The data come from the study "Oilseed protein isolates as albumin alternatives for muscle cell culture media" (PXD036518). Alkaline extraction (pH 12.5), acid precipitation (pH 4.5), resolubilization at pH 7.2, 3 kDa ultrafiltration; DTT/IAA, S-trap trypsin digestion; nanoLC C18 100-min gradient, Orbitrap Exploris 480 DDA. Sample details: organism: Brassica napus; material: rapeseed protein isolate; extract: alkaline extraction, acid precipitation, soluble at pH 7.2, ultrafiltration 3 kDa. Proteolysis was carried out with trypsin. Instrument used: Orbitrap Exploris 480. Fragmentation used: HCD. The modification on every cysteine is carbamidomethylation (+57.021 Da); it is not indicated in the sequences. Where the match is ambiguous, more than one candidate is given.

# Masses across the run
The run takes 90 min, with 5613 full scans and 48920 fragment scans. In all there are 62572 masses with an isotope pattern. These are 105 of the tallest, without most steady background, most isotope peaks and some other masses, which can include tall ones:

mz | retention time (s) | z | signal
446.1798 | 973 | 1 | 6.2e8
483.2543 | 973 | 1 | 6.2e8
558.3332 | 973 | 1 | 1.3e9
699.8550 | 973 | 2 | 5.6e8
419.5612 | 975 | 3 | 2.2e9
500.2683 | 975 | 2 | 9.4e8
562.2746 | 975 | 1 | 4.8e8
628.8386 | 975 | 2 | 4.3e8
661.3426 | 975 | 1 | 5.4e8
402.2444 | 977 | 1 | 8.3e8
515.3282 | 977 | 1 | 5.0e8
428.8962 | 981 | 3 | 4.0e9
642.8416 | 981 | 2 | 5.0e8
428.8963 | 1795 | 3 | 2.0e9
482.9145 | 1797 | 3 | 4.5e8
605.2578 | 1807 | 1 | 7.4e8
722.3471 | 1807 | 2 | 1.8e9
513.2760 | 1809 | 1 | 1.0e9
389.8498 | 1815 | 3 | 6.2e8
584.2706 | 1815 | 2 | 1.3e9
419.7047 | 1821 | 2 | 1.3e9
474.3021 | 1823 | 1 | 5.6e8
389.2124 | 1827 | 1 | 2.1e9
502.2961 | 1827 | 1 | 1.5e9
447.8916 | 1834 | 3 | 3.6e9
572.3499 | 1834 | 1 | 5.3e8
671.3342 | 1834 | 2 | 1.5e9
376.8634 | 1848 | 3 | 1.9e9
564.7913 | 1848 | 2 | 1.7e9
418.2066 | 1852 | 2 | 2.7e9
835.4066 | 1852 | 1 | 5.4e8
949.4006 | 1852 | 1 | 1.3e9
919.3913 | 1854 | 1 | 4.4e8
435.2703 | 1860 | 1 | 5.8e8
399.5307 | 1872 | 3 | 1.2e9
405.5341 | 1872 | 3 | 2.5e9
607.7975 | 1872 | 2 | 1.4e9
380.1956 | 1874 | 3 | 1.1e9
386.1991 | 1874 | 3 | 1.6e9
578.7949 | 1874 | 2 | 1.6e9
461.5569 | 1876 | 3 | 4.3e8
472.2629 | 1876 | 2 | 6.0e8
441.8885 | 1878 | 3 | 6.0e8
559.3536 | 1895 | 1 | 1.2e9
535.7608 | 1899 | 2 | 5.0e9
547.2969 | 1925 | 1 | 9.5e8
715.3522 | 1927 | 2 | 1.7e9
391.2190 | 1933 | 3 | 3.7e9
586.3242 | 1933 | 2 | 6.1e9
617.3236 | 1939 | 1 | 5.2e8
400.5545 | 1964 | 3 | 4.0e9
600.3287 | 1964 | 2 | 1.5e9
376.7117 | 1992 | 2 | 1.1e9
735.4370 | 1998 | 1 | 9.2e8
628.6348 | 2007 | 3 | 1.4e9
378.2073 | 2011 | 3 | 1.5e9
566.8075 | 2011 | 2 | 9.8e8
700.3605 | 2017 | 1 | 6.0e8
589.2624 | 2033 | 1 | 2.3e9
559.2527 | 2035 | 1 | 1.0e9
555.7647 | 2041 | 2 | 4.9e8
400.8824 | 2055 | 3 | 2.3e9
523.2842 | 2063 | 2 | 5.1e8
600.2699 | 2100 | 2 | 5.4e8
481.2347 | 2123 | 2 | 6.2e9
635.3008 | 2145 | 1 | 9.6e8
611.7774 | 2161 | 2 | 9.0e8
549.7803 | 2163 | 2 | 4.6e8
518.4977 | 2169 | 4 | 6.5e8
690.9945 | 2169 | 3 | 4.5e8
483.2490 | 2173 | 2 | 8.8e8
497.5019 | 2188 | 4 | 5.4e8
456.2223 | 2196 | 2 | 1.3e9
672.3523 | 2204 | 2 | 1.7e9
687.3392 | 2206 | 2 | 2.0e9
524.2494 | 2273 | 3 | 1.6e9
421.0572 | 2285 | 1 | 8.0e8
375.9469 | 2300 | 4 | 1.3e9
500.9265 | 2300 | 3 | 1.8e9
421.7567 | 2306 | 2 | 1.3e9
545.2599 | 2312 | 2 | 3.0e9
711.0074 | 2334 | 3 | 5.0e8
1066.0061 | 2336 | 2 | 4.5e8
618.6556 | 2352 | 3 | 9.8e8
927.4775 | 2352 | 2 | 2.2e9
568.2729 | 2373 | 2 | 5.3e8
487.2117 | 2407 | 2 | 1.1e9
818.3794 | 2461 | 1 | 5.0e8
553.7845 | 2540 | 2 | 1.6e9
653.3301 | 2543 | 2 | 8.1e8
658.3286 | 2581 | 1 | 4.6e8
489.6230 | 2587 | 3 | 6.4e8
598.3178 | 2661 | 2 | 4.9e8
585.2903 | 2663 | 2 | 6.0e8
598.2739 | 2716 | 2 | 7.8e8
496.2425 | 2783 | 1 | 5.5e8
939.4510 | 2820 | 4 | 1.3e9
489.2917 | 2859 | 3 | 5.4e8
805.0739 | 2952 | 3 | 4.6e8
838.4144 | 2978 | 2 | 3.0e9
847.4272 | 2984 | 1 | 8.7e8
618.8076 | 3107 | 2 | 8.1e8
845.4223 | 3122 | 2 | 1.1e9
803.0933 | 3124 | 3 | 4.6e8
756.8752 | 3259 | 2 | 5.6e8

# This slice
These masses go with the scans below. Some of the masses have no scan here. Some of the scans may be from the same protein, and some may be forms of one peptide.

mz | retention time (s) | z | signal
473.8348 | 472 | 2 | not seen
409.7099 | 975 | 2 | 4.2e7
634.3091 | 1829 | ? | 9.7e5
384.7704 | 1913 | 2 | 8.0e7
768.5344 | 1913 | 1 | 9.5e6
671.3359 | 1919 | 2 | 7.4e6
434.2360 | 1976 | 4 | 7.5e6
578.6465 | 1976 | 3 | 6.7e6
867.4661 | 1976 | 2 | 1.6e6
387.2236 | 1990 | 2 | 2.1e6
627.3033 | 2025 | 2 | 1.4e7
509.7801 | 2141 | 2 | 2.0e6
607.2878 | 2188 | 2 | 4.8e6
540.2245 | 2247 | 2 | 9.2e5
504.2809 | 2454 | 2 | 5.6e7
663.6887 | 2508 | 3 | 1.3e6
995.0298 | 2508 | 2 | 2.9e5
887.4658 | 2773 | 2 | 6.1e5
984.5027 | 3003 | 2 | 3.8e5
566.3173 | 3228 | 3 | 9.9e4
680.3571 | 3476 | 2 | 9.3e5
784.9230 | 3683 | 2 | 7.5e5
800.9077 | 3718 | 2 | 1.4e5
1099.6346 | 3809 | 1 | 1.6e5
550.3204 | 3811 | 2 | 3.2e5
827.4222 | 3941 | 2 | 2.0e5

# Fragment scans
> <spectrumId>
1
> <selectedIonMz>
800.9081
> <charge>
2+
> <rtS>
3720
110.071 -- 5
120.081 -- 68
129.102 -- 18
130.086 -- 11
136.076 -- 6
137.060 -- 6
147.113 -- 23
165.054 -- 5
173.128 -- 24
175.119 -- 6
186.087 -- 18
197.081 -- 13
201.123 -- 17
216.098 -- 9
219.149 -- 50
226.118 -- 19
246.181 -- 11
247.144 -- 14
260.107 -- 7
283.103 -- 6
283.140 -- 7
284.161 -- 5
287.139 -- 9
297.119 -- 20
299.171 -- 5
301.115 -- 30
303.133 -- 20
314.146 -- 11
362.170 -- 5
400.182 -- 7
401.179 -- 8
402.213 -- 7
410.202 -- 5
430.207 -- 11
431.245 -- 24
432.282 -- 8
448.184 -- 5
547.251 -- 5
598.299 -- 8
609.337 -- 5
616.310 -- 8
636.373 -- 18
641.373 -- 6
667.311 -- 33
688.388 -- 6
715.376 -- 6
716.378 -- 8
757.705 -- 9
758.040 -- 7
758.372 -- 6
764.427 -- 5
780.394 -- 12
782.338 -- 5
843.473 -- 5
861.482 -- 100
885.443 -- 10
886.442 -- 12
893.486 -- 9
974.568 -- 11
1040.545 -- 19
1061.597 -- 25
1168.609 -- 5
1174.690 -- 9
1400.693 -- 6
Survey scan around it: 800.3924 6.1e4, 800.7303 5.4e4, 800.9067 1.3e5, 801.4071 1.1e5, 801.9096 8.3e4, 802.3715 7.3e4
Peak labels: F immonium at 120.081 | y(1)-H2O at 129.102 | y(1)-NH3 at 130.086 | Y immonium at 136.076 | y(1) at 147.113 | a(2) at 173.128 | b(2) at 201.123 | b(3)-H2O at 284.161 | y(5) at 667.311 | y(6) at 780.394 | y(7) at 893.486 | y(8) at 1040.545 | y(9) at 1168.609 | y(11) at 1400.693
Proposed peptide: TVTMQFLLPEMYK
Estimated confidence: 99%
Source protein: a variant or close relative of hypothetical protein (DARMORV10_C03P24640.1, A0A816I4Y2)

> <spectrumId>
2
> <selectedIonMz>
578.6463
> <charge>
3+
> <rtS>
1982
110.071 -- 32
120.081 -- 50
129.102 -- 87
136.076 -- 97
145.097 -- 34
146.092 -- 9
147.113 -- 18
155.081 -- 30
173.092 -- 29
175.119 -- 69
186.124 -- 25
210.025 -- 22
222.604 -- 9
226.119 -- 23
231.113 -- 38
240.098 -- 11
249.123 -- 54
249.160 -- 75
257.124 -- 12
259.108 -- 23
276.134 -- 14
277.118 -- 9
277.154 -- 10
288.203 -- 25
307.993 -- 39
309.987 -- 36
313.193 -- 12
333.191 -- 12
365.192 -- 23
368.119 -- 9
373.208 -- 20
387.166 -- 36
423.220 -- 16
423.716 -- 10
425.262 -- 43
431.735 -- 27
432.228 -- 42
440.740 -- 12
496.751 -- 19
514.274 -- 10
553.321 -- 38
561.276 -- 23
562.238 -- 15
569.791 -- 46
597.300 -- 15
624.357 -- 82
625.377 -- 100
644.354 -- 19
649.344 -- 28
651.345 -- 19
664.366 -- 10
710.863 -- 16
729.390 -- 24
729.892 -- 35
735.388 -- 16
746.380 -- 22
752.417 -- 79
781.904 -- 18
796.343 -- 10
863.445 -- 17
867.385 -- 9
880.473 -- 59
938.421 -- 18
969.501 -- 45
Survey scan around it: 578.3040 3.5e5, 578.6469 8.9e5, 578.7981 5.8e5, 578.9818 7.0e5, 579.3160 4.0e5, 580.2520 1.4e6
Peak labels: F immonium at 120.081 | y(1)-H2O at 129.102 | Y immonium at 136.076 | y(1) at 147.113 | a(2) at 249.160 | b(2) at 277.154 | internal FGK at 333.191 | y(3) at 373.208 | internal PENQK at 597.300 | y(11) 2+ at 651.345 | y(13) 2+ at 729.390 | b(13) 2+ at 729.892 | y(8) at 969.501
Proposed peptide: YIGVFGKPENQKPEK
Estimated confidence: 90%
Source protein: hypothetical protein (DARMORV10_C03P24640.1, A0A816I4Y2)
Probably co-isolated: EFQQAQHLR [z=2] - y(1) at 175.119 | b(2) at 277.118 | y(2) at 288.203 | y(3) at 425.262 | y(4) at 553.321 | y(5) at 624.357 | y(6) at 752.417 | y(7) at 880.473

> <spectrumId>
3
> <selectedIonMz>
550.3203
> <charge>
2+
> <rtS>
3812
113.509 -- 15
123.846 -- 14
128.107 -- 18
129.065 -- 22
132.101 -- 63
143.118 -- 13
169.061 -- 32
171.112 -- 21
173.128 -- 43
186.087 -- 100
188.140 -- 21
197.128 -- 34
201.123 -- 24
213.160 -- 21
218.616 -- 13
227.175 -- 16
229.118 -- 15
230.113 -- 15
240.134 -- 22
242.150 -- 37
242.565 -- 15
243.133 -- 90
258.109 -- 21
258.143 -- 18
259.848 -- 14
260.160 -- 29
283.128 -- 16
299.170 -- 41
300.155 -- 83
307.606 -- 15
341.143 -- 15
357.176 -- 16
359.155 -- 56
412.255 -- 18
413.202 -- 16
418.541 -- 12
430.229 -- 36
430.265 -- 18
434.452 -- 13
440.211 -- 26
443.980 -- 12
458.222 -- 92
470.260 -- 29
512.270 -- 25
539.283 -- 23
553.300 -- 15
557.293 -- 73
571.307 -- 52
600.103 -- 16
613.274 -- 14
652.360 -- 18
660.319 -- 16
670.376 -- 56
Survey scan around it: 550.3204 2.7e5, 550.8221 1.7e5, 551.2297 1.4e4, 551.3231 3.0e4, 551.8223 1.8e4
Peak labels: internal GA at 129.065 | y(1) at 132.101 | internal LG-CO at 143.118 | internal LG at 171.112 | a(2) at 173.128 | internal GQ at 186.087 | b(2) at 201.123 | internal VI at 213.160 | internal IL at 227.175 | internal EV at 229.118 | internal TGA at 230.113 | b(3)-H2O at 240.134 | y(2)-H2O at 242.150 | y(2)-NH3 at 243.133 | internal GAE at 258.109 | b(3) at 258.143 | y(2) at 260.160 | y(3)-H2O at 299.170 | y(3)-NH3 at 300.155 | internal GAEV at 357.176 | internal TGAE at 359.155 | y(4)-H2O at 412.255 | a(5) at 430.229 | y(4) at 430.265 | b(5)-H2O at 440.211 | b(5) at 458.222 | b(6)-H2O at 539.283 | b(6) at 557.293 | b(7)-H2O at 652.360 | b(7) at 670.376
Proposed peptide: VTGAEVILGQI
Estimated confidence: 95%
Source protein: Glutaredoxin-dependent peroxiredoxin (HID58_020058, A0ABQ8DFK7)

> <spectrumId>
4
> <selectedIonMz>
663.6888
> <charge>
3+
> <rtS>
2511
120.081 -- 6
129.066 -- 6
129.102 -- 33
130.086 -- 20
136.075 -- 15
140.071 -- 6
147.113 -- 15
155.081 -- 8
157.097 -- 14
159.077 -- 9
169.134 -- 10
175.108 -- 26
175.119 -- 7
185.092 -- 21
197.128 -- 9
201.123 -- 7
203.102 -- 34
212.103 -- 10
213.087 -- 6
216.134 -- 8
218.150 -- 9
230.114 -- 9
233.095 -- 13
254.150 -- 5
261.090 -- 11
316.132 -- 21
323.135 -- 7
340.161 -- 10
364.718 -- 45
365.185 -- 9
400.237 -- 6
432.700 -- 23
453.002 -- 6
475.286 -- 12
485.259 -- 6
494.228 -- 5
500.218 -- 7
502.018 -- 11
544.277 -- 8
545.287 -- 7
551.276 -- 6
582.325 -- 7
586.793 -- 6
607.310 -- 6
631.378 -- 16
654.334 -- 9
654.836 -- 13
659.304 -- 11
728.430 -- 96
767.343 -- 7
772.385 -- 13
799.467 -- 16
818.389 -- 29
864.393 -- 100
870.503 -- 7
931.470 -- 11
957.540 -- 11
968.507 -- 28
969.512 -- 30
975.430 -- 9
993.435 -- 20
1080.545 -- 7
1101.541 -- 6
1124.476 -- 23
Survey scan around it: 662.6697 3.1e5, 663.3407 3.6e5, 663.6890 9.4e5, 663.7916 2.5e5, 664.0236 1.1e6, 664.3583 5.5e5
Peak labels: y(1)-H2O at 129.102 | y(1)-NH3 at 130.086 | y(1) at 147.113 | internal SAA-H2O at 212.103 | b(2) at 216.134 | internal SAA at 230.114 | internal PGV at 254.150 | y(7) 2+ at 364.718 | y(8) 2+ at 400.237 | y(4) at 475.286 | b(5) at 545.287 | b(11)-H2O 2+ at 551.276 | internal PGVSLQ at 582.325 | b(12)-H2O 2+ at 586.793 | y(6) at 631.378 | y(7) at 728.430 | y(8) at 799.467 | b(8) at 818.389 | y(9) at 870.503 | b(9) at 931.470 | y(10) at 957.540 | b(11)-H2O at 1101.541
Proposed peptide: SKLSEGTDITSAAPGVSLQK
Estimated confidence: 99%
Source protein: Glutaredoxin-dependent peroxiredoxin (HID58_020058, A0ABQ8DFK7)

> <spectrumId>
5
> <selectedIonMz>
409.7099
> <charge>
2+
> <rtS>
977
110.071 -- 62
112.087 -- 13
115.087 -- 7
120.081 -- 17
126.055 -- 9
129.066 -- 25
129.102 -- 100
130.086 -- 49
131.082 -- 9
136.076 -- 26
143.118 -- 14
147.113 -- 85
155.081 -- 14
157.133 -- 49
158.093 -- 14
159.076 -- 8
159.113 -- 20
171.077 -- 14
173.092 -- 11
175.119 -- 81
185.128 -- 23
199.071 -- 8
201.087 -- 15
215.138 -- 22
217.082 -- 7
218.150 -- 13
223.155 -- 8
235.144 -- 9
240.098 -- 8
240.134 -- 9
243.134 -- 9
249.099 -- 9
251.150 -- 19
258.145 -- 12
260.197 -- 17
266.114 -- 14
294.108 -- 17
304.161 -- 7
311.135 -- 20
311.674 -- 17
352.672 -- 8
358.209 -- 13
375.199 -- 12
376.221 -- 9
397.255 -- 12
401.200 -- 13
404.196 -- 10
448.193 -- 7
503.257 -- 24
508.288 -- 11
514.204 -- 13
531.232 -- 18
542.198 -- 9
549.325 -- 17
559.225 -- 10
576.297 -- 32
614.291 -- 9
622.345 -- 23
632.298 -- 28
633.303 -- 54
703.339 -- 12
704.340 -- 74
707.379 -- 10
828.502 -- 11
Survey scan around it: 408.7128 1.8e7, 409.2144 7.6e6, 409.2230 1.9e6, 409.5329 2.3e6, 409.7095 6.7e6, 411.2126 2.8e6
Peak labels: none made
Proposed peptide: unassigned

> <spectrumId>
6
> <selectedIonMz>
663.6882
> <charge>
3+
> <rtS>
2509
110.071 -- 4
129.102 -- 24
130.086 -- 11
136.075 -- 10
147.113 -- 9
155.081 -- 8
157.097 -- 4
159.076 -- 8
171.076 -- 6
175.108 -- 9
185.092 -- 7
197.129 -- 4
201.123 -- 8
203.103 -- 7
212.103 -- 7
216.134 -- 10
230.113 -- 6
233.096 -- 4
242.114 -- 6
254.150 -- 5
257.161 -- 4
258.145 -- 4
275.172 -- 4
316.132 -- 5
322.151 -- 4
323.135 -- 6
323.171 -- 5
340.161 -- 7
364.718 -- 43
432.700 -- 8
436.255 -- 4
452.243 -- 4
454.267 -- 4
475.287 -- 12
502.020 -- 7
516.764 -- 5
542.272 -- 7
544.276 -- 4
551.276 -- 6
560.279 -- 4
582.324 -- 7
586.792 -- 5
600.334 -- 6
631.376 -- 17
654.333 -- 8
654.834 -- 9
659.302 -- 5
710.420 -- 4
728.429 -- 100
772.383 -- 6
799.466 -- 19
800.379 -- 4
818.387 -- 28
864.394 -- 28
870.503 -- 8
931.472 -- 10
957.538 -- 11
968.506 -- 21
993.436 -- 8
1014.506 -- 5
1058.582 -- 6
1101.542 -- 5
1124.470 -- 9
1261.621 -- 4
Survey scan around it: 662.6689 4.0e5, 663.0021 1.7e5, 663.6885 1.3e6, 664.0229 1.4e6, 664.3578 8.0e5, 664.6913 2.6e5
Same precursor as scan 4 and at about the same time. The peaks in common include scan 4's y(1), y(4), y(6), y(7), y(7) 2+, y(8), y(9) and y(10).
Peak labels: y(1)-H2O at 129.102 | y(1)-NH3 at 130.086 | y(1) at 147.113 | internal PG at 155.081 | internal GV at 157.097 | internal GT at 159.076 | internal LS at 201.123 | internal SAA-H2O at 212.103 | b(2) at 216.134 | internal SAA at 230.113 | internal PGV at 254.150 | y(2)-H2O at 257.161 | y(2)-NH3 at 258.145 | y(2) at 275.172 | y(7) 2+ at 364.718 | internal PGVSL at 454.267 | y(4) at 475.287 | b(10) 2+ at 516.764 | b(11)-H2O 2+ at 551.276 | b(11) 2+ at 560.279 | internal PGVSLQ at 582.324 | b(12)-H2O 2+ at 586.792 | y(6) at 631.376 | y(7)-H2O at 710.420 | y(7) at 728.429 | y(8) at 799.466 | b(8)-H2O at 800.379 | b(8) at 818.387 | y(9) at 870.503 | b(9) at 931.472 | y(10) at 957.538 | b(10)-H2O at 1014.506 | y(11) at 1058.582 | b(11)-H2O at 1101.542 | b(13) at 1261.621
Proposed peptide: SKLSEGTDITSAAPGVSLQK
Estimated confidence: 99%
Source protein: Glutaredoxin-dependent peroxiredoxin (HID58_020058, A0ABQ8DFK7)

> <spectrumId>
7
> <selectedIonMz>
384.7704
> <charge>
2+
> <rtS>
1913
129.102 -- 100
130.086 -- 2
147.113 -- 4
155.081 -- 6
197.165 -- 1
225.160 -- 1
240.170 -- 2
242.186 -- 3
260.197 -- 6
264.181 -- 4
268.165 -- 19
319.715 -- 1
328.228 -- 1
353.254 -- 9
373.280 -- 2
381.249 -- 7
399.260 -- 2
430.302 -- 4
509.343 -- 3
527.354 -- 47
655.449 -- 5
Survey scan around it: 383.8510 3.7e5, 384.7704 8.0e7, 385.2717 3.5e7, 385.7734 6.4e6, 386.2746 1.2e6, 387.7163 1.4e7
Peak labels: y(1)-H2O at 129.102 | y(1)-NH3 at 130.086 | y(1) at 147.113 | b(2)-NH3 at 225.160 | b(2) at 242.186 | y(2) at 260.197 | y(5) 2+ at 264.181 | internal PGL at 268.165 | y(6)-NH3 2+ at 319.715 | y(6) 2+ at 328.228 | y(3) at 373.280 | internal PGLL at 381.249 | y(4) at 430.302 | b(5) at 509.343 | y(5) at 527.354 | y(6) at 655.449
Proposed peptide: IKPGLLK
Estimated confidence: 90%

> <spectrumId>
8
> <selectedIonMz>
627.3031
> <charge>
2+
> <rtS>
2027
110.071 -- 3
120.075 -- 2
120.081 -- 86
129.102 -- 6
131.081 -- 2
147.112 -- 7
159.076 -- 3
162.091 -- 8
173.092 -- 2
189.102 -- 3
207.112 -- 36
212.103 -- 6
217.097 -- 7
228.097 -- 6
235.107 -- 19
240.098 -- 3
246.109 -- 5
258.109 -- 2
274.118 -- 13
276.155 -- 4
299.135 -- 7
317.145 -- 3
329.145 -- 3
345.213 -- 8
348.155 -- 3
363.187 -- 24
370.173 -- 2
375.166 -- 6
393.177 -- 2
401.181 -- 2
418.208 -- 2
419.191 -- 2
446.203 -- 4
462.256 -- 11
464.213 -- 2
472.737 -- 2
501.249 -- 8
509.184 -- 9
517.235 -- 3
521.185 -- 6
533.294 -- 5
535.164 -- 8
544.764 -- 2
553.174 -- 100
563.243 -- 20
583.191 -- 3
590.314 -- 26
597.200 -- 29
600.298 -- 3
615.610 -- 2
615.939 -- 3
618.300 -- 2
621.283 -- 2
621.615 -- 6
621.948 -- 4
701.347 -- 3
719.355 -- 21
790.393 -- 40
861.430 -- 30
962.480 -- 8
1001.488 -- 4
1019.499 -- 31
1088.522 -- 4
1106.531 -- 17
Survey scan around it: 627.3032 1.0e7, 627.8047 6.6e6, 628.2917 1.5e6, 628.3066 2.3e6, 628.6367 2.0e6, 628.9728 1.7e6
Peak labels: F immonium at 120.081 | y(1)-H2O at 129.102 | internal GT-CO at 131.081 | y(1) at 147.112 | internal GT at 159.076 | internal TA at 173.092 | a(2) at 207.112 | b(2)-H2O at 217.097 | internal SGT-H2O at 228.097 | b(2) at 235.107 | internal AEG-H2O at 240.098 | internal SGT at 246.109 | internal AEG at 258.109 | b(3)-H2O at 274.118 | y(2) at 276.155 | internal SGTA at 317.145 | internal AAEG at 329.145 | y(3) at 363.187 | b(4)-H2O at 375.166 | b(4) at 393.177 | b(5)-H2O at 446.203 | y(4) at 462.256 | b(5) at 464.213 | y(10)-H2O 2+ at 472.737 | y(11)-H2O 2+ at 501.249 | b(6)-H2O at 517.235 | y(5) at 533.294 | y(12)-H2O 2+ at 544.764 | y(6) at 590.314 | precursor-H2O 2+ at 618.300 | y(7)-H2O at 701.347 | y(7) at 719.355 | y(8) at 790.393 | y(9) at 861.430 | y(10) at 962.480 | y(11)-H2O at 1001.488 | y(11) at 1019.499 | y(12)-H2O at 1088.522 | y(12) at 1106.531
Proposed peptide: FSGTAAEGAVSEK
Estimated confidence: 99%
Source protein: hypothetical protein (DARMORV10_C03P24640.1, A0A816I4Y2)

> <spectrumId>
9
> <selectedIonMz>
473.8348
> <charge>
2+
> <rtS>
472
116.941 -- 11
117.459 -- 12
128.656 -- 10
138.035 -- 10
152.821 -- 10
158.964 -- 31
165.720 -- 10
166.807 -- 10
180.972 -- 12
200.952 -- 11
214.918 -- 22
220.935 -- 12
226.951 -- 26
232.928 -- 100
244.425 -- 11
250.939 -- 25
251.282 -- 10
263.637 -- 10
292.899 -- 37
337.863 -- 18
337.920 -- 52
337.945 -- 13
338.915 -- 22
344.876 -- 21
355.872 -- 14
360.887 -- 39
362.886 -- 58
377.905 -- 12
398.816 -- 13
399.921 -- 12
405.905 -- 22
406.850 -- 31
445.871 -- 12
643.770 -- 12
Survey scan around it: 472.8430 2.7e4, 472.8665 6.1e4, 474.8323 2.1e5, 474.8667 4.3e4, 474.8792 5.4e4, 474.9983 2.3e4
Peak labels: none made
Proposed peptide: none found

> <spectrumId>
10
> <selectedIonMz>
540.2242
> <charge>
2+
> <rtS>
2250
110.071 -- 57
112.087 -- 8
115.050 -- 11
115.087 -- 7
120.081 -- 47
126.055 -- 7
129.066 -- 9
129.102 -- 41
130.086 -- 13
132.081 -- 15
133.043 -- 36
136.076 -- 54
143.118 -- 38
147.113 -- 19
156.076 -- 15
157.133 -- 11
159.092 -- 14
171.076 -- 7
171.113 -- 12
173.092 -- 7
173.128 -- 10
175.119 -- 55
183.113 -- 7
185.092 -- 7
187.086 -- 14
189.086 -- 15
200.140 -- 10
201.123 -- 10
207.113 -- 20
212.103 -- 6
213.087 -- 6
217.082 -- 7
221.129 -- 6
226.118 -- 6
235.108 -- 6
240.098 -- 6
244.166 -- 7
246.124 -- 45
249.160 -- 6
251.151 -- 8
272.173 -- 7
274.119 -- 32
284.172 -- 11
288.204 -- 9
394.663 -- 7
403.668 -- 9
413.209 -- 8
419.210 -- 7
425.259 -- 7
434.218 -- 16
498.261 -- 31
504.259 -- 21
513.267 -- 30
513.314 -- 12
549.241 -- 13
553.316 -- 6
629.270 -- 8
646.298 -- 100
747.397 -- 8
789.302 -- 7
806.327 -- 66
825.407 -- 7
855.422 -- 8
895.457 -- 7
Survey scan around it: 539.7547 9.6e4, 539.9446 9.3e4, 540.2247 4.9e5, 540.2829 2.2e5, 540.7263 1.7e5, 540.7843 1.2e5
Peak labels: R-NH3 immonium at 112.087 | C(cam) immonium at 133.043 | W immonium at 159.092 | y(1) at 175.119 | a(2) at 246.124 | b(2) at 274.119 | y(6)-H2O 2+ at 394.663 | y(6) 2+ at 403.668 | y(3) at 434.218 | y(4) at 549.241 | y(5)-NH3 at 629.270 | y(5) at 646.298 | y(6)-NH3 at 789.302 | y(6) at 806.327
Proposed peptide: SWCPDCVR
Estimated confidence: 99%
Source protein: Thioredoxin-like protein Clot (BnaA06g37040D, A0A078GBC7)

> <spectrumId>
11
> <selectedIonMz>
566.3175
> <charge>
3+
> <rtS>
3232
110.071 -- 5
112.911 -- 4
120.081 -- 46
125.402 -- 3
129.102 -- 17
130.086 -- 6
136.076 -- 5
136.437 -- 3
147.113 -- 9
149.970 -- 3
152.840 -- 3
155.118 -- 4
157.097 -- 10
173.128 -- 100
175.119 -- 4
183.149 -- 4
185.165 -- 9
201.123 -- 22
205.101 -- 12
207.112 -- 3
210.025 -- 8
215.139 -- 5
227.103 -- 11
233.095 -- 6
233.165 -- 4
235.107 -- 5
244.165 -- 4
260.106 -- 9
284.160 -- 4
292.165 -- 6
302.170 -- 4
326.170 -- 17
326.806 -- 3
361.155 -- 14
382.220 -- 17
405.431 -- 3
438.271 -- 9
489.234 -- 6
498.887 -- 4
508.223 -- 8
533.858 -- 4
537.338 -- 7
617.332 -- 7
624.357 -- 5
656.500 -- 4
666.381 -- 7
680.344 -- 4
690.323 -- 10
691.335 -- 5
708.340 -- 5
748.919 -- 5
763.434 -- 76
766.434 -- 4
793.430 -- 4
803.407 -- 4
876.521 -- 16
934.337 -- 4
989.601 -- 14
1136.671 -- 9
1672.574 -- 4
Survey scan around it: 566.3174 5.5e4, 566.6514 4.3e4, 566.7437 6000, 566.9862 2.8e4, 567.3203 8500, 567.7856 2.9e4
Peak labels: F immonium at 120.081 | y(1)-H2O at 129.102 | y(1)-NH3 at 130.086 | Y immonium at 136.076 | y(1) at 147.113 | a(2) at 173.128 | b(2) at 201.123 | internal TM-CO at 205.101 | internal PE at 227.103 | internal TM at 233.095 | internal MQ at 260.106 | b(3)-H2O at 284.160 | internal YK at 292.165 | b(3) at 302.170 | internal PEV at 326.170 | internal TMQ at 361.155 | y(6) 2+ at 382.220 | y(3) at 438.271 | internal PEVY at 489.234 | internal TMQF at 508.223 | y(4) at 537.338 | internal PEVYK at 617.332 | y(10)-NH3 2+ at 624.357 | y(5) at 666.381 | a(6) at 680.344 | b(6)-H2O at 690.323 | b(6) at 708.340 | y(6) at 763.434 | b(7)-H2O at 803.407 | y(7) at 876.521 | y(8) at 989.601 | y(9) at 1136.671
Proposed peptide: TVTMQFLLPEVYKK
Estimated confidence: 99%
Source protein: hypothetical protein (DARMORV10_C03P24640.1, A0A816I4Y2)

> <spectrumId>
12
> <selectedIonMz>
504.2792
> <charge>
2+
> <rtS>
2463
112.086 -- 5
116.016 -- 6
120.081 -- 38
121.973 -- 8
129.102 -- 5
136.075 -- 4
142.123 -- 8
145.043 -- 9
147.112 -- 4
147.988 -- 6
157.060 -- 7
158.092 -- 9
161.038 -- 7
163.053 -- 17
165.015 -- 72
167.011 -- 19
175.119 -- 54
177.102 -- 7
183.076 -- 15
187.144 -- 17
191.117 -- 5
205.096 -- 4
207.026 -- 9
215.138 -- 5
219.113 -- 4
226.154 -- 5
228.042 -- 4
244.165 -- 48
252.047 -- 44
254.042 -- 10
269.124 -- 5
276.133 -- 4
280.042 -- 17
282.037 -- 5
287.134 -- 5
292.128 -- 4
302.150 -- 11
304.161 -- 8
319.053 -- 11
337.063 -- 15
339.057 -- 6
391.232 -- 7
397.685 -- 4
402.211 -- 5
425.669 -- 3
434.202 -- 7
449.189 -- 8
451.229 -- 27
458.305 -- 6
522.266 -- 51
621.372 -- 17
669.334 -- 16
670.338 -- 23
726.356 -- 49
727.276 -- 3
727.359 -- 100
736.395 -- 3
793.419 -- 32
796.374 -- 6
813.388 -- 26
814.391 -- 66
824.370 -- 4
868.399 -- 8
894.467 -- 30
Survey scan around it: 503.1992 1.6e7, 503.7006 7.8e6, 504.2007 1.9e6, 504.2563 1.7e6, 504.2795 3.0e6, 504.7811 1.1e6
Peak labels: R-NH3 immonium at 112.086 | Y immonium at 136.075 | y(1)-NH3 at 158.092 | y(1) at 175.119 | a(2) at 187.144 | b(2) at 215.138 | a(3) at 244.165 | y(4) at 458.305 | y(5) at 621.372 | y(6) at 736.395 | y(7) at 793.419 | y(8) at 894.467
Proposed peptide: ITGDYVLAR
Estimated confidence: 99%
Source protein: hypothetical protein (DARMORV10_C03P24640.1, A0A816I4Y2)

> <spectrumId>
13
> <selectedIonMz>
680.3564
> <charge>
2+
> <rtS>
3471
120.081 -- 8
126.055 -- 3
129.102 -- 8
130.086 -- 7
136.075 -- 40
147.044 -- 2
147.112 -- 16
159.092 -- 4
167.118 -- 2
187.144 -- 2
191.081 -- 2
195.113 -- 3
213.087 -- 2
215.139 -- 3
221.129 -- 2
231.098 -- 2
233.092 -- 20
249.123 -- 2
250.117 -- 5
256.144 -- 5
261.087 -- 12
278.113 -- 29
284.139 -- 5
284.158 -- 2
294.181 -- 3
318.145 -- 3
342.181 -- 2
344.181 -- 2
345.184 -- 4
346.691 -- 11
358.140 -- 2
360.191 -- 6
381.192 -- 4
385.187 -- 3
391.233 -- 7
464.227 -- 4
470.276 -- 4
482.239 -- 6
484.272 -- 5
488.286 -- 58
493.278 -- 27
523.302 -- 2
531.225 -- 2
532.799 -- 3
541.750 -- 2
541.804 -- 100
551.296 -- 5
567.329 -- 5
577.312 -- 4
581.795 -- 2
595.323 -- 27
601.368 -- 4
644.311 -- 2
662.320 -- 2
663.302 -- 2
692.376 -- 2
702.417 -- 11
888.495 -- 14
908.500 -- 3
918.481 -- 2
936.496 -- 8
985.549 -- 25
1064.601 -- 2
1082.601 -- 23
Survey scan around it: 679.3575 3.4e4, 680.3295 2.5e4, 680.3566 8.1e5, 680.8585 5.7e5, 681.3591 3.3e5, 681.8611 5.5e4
Peak labels: F immonium at 120.081 | y(1)-H2O at 129.102 | y(1)-NH3 at 130.086 | Y immonium at 136.075 | y(1) at 147.112 | W immonium at 159.092 | internal PP-CO at 167.118 | internal TL-CO at 187.144 | internal PP at 195.113 | internal TL at 215.139 | a(2) at 250.117 | internal PW-CO at 256.144 | b(2)-NH3 at 261.087 | b(2) at 278.113 | internal PW at 284.139 | y(2) at 294.181 | internal PPF at 342.181 | b(3)-NH3 at 358.140 | internal PPW at 381.192 | internal PWT at 385.187 | y(3) at 391.233 | y(4)-H2O at 470.276 | internal PPWT at 482.239 | y(8)-H2O 2+ at 484.272 | y(4) at 488.286 | y(8) 2+ at 493.278 | y(9)-H2O 2+ at 532.799 | y(9) 2+ at 541.804 | internal PPWTL at 595.323 | y(5) at 601.368 | internal PPWTLP at 692.376 | y(6) at 702.417 | y(7) at 888.495 | y(8) at 985.549 | y(9)-H2O at 1064.601 | y(9) at 1082.601
Proposed peptide: YNPPWTLPPFK
Estimated confidence: 99%
Source protein: hypothetical protein (DARMORV10_C03P24640.1, A0A816I4Y2)

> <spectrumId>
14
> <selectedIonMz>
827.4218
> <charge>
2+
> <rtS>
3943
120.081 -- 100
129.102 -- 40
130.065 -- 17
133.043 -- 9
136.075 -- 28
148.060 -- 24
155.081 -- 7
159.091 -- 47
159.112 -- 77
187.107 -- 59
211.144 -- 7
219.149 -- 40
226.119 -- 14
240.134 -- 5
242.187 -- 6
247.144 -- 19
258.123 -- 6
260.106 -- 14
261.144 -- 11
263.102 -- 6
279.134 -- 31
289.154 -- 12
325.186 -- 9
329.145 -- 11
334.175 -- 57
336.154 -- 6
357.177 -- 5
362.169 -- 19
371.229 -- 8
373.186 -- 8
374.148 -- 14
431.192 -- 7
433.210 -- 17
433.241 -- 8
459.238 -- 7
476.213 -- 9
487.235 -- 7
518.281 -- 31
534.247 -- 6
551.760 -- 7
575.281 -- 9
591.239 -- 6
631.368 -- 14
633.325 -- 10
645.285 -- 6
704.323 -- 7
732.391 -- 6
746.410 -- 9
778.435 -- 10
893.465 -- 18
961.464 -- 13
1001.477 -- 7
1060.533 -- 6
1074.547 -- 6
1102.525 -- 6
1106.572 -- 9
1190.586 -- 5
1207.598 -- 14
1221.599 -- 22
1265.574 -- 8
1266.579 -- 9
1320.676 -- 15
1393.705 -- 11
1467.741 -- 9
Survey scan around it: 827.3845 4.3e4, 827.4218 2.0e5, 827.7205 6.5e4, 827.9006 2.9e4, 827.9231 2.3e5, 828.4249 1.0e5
Peak labels: F immonium at 120.081 | y(1) at 148.060 | a(2) at 159.112 | b(2) at 187.107 | internal VF-CO at 219.149 | internal LK at 242.187 | internal VF at 247.144 | y(2) at 261.144 | internal DF at 263.102 | internal VDN at 329.145 | b(3) at 334.175 | internal FVD at 362.169 | internal LKE at 371.229 | b(4) at 433.241 | internal FVDN at 476.213 | y(4) at 518.281 | y(5) at 631.368 | b(6)-NH3 at 645.285 | y(6) at 778.435 | y(7) at 893.465 | y(9) at 1106.572 | y(10) at 1221.599 | y(11) at 1320.676 | b(12) at 1393.705 | y(12) at 1467.741
Proposed peptide: SVFVDNVDFLKELE
Estimated confidence: 99%
Source protein: lactoylglutathione lyase (HID58_027316, A0ABQ8CTS1)

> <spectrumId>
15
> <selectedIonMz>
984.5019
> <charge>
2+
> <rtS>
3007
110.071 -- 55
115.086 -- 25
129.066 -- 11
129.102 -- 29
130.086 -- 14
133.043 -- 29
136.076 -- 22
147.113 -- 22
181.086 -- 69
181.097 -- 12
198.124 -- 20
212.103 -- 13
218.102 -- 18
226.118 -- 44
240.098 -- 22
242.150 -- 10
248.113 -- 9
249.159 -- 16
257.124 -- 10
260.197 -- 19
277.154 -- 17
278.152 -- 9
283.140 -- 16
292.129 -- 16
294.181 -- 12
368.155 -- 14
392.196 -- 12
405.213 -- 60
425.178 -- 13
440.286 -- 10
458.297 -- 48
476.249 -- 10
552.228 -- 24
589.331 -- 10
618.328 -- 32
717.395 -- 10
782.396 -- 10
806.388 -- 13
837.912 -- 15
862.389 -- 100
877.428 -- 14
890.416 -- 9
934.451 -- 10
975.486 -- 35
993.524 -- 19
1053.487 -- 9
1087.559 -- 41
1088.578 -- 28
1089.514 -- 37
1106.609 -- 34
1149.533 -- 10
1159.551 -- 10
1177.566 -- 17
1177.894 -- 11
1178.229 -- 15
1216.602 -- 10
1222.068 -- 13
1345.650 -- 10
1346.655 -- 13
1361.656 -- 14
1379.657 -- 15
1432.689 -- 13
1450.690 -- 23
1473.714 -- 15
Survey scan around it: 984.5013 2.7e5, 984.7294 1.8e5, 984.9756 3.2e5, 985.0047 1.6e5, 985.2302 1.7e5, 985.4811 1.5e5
Peak labels: none made
Proposed peptide: no confident match

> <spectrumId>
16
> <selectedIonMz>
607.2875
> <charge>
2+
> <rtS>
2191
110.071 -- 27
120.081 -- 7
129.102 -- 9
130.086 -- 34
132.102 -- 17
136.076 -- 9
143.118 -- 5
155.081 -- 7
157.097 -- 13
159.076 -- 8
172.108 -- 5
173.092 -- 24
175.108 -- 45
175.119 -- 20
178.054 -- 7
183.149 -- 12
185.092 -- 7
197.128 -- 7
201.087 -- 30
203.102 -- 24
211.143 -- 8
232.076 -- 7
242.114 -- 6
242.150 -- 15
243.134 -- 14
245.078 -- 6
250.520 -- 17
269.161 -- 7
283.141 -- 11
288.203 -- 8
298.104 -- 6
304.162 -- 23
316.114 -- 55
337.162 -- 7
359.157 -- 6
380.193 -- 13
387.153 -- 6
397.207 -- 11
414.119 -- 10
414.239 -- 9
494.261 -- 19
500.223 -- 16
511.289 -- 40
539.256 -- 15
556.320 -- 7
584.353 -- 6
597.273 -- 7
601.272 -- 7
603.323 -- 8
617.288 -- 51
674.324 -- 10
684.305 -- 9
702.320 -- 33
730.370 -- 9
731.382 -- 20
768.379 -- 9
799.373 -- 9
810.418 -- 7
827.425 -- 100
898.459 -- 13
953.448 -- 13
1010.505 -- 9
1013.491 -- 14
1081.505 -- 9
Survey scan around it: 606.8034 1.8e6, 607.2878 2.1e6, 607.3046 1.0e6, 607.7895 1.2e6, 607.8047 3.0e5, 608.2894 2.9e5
Peak labels: a(2) at 173.092 | y(1) at 175.119 | b(2) at 201.087 | b(3)-H2O at 298.104 | y(2) at 304.162 | b(3) at 316.114 | a(4) at 359.157 | b(4) at 387.153 | internal DAPL at 397.207 | y(5) at 617.288 | y(6) at 730.370 | y(7) at 827.425 | y(8) at 898.459 | y(9) at 1013.491
Proposed peptide: AEDAPLPTDER
Estimated confidence: 99%
Source protein: hypothetical protein (DARMORV10_C03P24640.1, A0A816I4Y2)
Probably co-isolated: TTGAAHYPPGQI [z=2] - y(1) at 132.102 | b(2) at 203.102 | y(5) at 511.289 | b(6) at 539.256 | b(7) at 702.320 | b(8) at 799.373 | b(10) at 953.448 | y(10) at 1010.505 | b(11) at 1081.505

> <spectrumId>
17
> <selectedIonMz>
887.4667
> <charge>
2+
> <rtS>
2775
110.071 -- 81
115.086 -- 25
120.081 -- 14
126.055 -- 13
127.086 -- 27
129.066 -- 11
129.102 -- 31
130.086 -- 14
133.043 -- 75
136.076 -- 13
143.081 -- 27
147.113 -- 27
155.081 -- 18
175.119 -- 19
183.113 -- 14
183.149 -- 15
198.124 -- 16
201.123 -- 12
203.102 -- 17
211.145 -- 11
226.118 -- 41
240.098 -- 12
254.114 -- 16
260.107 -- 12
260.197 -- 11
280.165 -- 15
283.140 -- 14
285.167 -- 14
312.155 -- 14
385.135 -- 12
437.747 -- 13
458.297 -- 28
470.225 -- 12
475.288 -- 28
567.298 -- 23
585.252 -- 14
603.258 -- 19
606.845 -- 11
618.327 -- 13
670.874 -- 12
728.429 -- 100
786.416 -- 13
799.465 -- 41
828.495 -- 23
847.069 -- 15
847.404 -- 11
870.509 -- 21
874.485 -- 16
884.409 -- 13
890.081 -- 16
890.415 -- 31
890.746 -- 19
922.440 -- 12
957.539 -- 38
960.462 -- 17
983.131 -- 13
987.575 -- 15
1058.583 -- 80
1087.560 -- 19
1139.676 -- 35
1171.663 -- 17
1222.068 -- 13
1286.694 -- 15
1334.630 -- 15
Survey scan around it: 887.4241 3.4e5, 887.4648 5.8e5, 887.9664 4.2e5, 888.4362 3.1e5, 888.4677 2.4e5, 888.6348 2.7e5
Compared with scan 6, the neutral mass is about 215.12 Da lighter. Recurring here: that scan's y(1), y(4), y(7), y(8), y(9), y(10) and y(11). Shifted by that mass: that scan's b(8) to 603.258 (b(6) here).
Peak labels: y(1)-H2O at 129.102 | y(1)-NH3 at 130.086 | y(1) at 147.113 | b(2)-H2O at 183.113 | b(2) at 201.123 | internal APG at 226.118 | b(3)-H2O at 312.155 | b(5)-H2O at 470.225 | y(4) at 475.288 | b(6)-H2O at 585.252 | b(6) at 603.258 | y(7) at 728.429 | y(8) at 799.465 | y(9) at 870.509 | y(10) at 957.539 | y(11) at 1058.583 | y(12) at 1171.663 | y(13) at 1286.694
Proposed peptide: LSEGTDITSAAPGVSLQK
Estimated confidence: 95%
Source protein: Glutaredoxin-dependent peroxiredoxin (HID58_020058, A0ABQ8DFK7)

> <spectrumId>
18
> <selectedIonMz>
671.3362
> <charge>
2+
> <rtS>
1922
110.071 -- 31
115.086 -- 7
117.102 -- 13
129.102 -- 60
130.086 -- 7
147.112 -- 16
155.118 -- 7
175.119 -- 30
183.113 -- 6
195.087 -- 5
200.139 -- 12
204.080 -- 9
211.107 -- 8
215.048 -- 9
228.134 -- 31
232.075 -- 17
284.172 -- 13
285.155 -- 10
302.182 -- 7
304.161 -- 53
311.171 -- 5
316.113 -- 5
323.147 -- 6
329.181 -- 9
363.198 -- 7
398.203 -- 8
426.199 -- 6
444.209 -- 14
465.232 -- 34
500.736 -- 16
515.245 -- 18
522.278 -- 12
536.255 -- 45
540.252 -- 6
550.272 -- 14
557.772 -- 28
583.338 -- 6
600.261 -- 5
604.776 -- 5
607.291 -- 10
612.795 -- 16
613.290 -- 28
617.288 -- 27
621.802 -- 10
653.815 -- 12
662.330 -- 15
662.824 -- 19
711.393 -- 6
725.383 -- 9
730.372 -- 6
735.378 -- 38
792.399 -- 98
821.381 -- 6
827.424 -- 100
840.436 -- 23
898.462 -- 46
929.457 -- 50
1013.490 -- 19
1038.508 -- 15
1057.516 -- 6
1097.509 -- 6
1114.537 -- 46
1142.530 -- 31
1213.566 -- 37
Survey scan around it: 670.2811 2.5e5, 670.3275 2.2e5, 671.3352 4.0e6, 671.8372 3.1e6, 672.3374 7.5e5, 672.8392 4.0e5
Compared with scan 16, the neutral mass is about 128.10 Da heavier. Shared peaks include scan 16's y(1), y(2), y(5), y(6), y(7), y(8) and y(9). Moved by the same mass: scan 16's b(2) to 329.181 (b(3) here), b(3) to 444.209 (b(4) here), b(4) to 515.245 (b(5) here).
Peak labels: y(1) at 175.119 | b(2)-NH3 at 183.113 | b(2) at 200.139 | y(2) at 304.161 | b(3)-H2O at 311.171 | internal AED at 316.113 | b(3) at 329.181 | b(7) 2+ at 363.198 | b(4)-H2O at 426.199 | b(4) at 444.209 | b(5) at 515.245 | y(5)-NH3 at 600.261 | y(11) 2+ at 607.291 | y(5) at 617.288 | precursor-H2O 2+ at 662.330 | precursor-NH3 2+ at 662.824 | b(7) at 725.383 | y(6) at 730.372 | y(7) at 827.424 | y(8) at 898.462 | y(9) at 1013.490 | b(10) at 1038.508 | y(10) at 1142.530 | y(11) at 1213.566
Proposed peptide: KAEDAPLPTDER
Estimated confidence: 99%
Source protein: hypothetical protein (DARMORV10_C03P24640.1, A0A816I4Y2)
Probably co-isolated: VQGQHGPFQSTR [z=2] - b(2) at 228.134 | b(3) at 285.155 | b(5) at 550.272 | y(6) at 735.378 | y(7) at 792.399 | y(8) at 929.457 | y(9) at 1057.516 | y(10) at 1114.537

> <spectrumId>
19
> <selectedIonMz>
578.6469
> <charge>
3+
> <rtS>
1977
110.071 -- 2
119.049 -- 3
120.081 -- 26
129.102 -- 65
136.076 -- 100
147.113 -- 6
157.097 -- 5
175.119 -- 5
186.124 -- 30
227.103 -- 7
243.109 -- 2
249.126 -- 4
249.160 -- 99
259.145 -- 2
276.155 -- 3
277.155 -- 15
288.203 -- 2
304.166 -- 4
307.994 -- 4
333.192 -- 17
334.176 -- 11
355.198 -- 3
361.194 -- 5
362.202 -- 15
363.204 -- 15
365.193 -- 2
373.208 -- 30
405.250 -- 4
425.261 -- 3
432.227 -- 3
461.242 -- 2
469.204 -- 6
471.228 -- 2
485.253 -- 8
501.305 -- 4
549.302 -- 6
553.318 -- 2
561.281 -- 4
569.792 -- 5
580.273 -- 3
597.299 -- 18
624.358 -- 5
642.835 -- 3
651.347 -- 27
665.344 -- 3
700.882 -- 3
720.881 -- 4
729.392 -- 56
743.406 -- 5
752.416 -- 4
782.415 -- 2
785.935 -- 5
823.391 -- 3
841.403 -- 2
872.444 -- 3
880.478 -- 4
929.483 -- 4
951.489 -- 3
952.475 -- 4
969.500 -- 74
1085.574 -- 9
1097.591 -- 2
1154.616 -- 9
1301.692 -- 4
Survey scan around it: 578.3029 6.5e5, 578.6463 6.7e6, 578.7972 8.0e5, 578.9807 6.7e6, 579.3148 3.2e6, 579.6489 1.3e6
Same precursor as scan 2 and at about the same time. The peaks in common include that scan's b(2), y(1), y(3), y(8), y(11) 2+ and y(13) 2+.
Peak labels: F immonium at 120.081 | y(1)-H2O at 129.102 | Y immonium at 136.076 | y(1) at 147.113 | internal GV at 157.097 | internal GK at 186.124 | internal PE at 227.103 | internal NQ at 243.109 | a(2) at 249.160 | b(2)-H2O at 259.145 | y(2) at 276.155 | b(2) at 277.155 | internal GVF at 304.166 | internal FGK at 333.192 | b(3) at 334.176 | y(3)-H2O at 355.198 | y(6)-H2O 2+ at 363.204 | y(3) at 373.208 | internal PENQ at 469.204 | y(8) 2+ at 485.253 | y(4) at 501.305 | y(9) 2+ at 549.302 | internal PENQK at 597.299 | y(11)-NH3 2+ at 642.835 | y(11) 2+ at 651.347 | y(12) 2+ at 700.882 | b(13)-H2O 2+ at 720.881 | y(13) 2+ at 729.392 | y(6) at 743.406 | y(14) 2+ at 785.935 | y(7) at 872.444 | y(8)-H2O at 951.489 | y(8)-NH3 at 952.475 | y(8) at 969.500 | y(9) at 1097.591 | y(10) at 1154.616 | y(11) at 1301.692
Proposed peptide: YIGVFGKPENQKPEK
Estimated confidence: 99%
Source protein: hypothetical protein (DARMORV10_C03P24640.1, A0A816I4Y2)
Probably co-isolated: EFQQAQHLR [z=2] - y(1) at 175.119 | y(2) at 288.203 | y(3) at 425.261 | y(4) at 553.318 | y(5) at 624.358 | y(6) at 752.416 | y(7) at 880.478

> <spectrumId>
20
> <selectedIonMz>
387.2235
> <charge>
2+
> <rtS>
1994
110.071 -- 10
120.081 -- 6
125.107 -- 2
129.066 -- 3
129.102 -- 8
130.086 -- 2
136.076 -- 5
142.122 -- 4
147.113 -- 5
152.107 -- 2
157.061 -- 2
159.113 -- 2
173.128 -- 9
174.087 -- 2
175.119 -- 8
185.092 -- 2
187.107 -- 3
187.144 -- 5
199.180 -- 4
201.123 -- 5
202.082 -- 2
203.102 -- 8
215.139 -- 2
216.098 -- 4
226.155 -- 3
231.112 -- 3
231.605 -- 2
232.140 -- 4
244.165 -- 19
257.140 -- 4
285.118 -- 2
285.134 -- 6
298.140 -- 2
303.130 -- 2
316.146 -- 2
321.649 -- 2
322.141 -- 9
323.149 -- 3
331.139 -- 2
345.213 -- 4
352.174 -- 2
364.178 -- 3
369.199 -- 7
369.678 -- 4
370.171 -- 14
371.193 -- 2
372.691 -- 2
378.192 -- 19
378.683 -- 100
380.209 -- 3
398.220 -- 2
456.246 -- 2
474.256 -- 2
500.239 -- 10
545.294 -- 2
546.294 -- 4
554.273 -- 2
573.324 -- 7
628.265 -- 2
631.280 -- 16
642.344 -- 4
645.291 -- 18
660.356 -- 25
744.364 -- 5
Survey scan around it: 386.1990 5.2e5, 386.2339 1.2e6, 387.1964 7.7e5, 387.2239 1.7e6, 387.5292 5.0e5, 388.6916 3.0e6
Peak labels: y(1)-H2O at 129.102 | y(1)-NH3 at 130.086 | y(1) at 147.113 | a(2) at 173.128 | b(2) at 201.123 | y(2)-H2O at 226.155 | y(2) at 244.165 | y(3) at 345.213 | y(4)-H2O at 456.246 | y(4) at 474.256 | y(5) at 573.324 | y(6)-H2O at 642.344 | y(6) at 660.356
Proposed peptide: ISVETPK
Estimated confidence: 99%
Source protein: a variant or close relative of hypothetical protein (DARMORV10_C03P24640.1, A0A816I4Y2)

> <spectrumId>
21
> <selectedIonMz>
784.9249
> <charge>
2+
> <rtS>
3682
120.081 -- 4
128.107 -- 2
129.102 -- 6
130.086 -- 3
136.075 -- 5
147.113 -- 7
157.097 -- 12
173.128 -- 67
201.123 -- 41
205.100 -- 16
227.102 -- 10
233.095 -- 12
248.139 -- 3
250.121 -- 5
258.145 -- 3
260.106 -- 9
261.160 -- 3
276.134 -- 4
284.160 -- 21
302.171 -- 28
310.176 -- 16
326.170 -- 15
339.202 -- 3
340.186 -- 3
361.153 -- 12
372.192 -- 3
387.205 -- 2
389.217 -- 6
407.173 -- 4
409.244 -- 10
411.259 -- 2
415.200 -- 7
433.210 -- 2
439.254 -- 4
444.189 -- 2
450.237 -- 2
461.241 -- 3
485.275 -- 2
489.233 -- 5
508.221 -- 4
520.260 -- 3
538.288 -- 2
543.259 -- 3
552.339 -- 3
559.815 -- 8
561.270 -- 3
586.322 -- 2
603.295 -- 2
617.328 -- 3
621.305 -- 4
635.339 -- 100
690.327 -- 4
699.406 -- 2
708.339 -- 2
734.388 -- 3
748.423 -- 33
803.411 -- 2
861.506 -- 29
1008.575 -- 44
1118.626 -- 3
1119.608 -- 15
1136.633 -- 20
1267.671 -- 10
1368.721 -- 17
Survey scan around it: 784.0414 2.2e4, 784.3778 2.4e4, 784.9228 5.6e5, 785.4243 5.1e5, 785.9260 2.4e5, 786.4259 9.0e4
Against scan 11, the neutral mass is about 128.10 Da lighter. Shared peaks include scan 11's b(2), b(3), b(6) and y(1). Moved by the same mass: that scan's y(3) to 310.176 (y(2) here), y(4) to 409.244 (y(3) here), y(5) to 538.288 (y(4) here), y(6) to 635.339 (y(5) here), y(7) to 748.423 (y(6) here).
Peak labels: F immonium at 120.081 | y(1)-H2O at 129.102 | y(1)-NH3 at 130.086 | Y immonium at 136.075 | y(1) at 147.113 | a(2) at 173.128 | b(2) at 201.123 | internal TM-CO at 205.100 | internal PE at 227.102 | internal TM at 233.095 | internal QF-CO at 248.139 | internal MQ at 260.106 | internal FL at 261.160 | internal QF at 276.134 | b(3)-H2O at 284.160 | b(3) at 302.171 | y(2) at 310.176 | internal PEV at 326.170 | internal LPE at 340.186 | internal TMQ at 361.153 | internal QFL at 389.217 | internal MQF at 407.173 | y(3) at 409.244 | b(4)-H2O at 415.200 | b(4) at 433.210 | internal LPEV at 439.254 | internal PEVY at 489.233 | internal TMQF at 508.221 | internal MQFL at 520.260 | y(4) at 538.288 | b(5)-H2O at 543.259 | y(9)-H2O 2+ at 559.815 | b(5) at 561.270 | y(5)-H2O at 617.328 | y(5) at 635.339 | b(6)-H2O at 690.327 | b(6) at 708.339 | y(6) at 748.423 | b(7)-H2O at 803.411 | y(7) at 861.506 | y(8) at 1008.575 | y(9)-H2O at 1118.626 | y(9)-NH3 at 1119.608 | y(9) at 1136.633 | y(10) at 1267.671 | y(11) at 1368.721
Proposed peptide: TVTMQFLLPEVYK
Estimated confidence: 99%
Source protein: hypothetical protein (DARMORV10_C03P24640.1, A0A816I4Y2)

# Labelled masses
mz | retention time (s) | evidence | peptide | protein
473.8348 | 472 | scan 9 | no label | -
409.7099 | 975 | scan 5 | no label | -
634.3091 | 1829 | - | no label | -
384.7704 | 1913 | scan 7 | IKPGLLK | -
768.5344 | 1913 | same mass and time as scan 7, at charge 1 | IKPGLLK | -
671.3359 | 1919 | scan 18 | KAEDAPLPTDER | hypothetical protein (A0A816I4Y2)
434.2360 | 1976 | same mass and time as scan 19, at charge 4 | YIGVFGKPENQKPEK | hypothetical protein (A0A816I4Y2)
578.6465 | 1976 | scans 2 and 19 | YIGVFGKPENQKPEK | hypothetical protein (A0A816I4Y2)
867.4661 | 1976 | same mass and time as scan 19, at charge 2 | YIGVFGKPENQKPEK | hypothetical protein (A0A816I4Y2)
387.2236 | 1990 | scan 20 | ISVETPK | a variant or close relative of hypothetical protein (A0A816I4Y2)
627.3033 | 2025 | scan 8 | FSGTAAEGAVSEK | hypothetical protein (A0A816I4Y2)
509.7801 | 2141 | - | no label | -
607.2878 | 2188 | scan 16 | AEDAPLPTDER | hypothetical protein (A0A816I4Y2)
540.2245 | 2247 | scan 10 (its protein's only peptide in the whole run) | SWCPDCVR | Thioredoxin-like protein Clot (A0A078GBC7) (rests on one peptide)
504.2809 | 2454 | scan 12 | ITGDYVLAR | hypothetical protein (A0A816I4Y2)
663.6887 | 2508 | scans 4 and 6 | SKLSEGTDITSAAPGVSLQK | Glutaredoxin-dependent peroxiredoxin (A0ABQ8DFK7)
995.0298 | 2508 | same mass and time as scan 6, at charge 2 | SKLSEGTDITSAAPGVSLQK | Glutaredoxin-dependent peroxiredoxin (A0ABQ8DFK7)
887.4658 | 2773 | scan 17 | LSEGTDITSAAPGVSLQK | Glutaredoxin-dependent peroxiredoxin (A0ABQ8DFK7)
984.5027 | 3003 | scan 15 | no label | -
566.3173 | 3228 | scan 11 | TVTMQFLLPEVYKK | hypothetical protein (A0A816I4Y2)
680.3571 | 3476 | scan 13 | YNPPWTLPPFK | hypothetical protein (A0A816I4Y2)
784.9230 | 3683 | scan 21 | TVTMQFLLPEVYK | hypothetical protein (A0A816I4Y2)
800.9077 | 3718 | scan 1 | TVTMQFLLPEMYK | a variant or close relative of hypothetical protein (A0A816I4Y2)
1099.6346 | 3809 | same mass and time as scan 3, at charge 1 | VTGAEVILGQI | Glutaredoxin-dependent peroxiredoxin (A0ABQ8DFK7)
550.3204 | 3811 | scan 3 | VTGAEVILGQI | Glutaredoxin-dependent peroxiredoxin (A0ABQ8DFK7)
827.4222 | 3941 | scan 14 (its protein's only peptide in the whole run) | SVFVDNVDFLKELE | lactoylglutathione lyase (A0ABQ8CTS1) (rests on one peptide)

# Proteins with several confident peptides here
- Scans 1, 2, 8, 11, 12, 13, 16, 18, 19, 20 and 21: 10 peptides of hypothetical protein (DARMORV10_C03P24640.1, A0A816I4Y2) or of its close relatives.
- Scans 3, 4, 6 and 17: 3 peptides of Glutaredoxin-dependent peroxiredoxin (HID58_020058, A0ABQ8DFK7). These scans cover residues 47-66 and 207-217 of its 217 residues.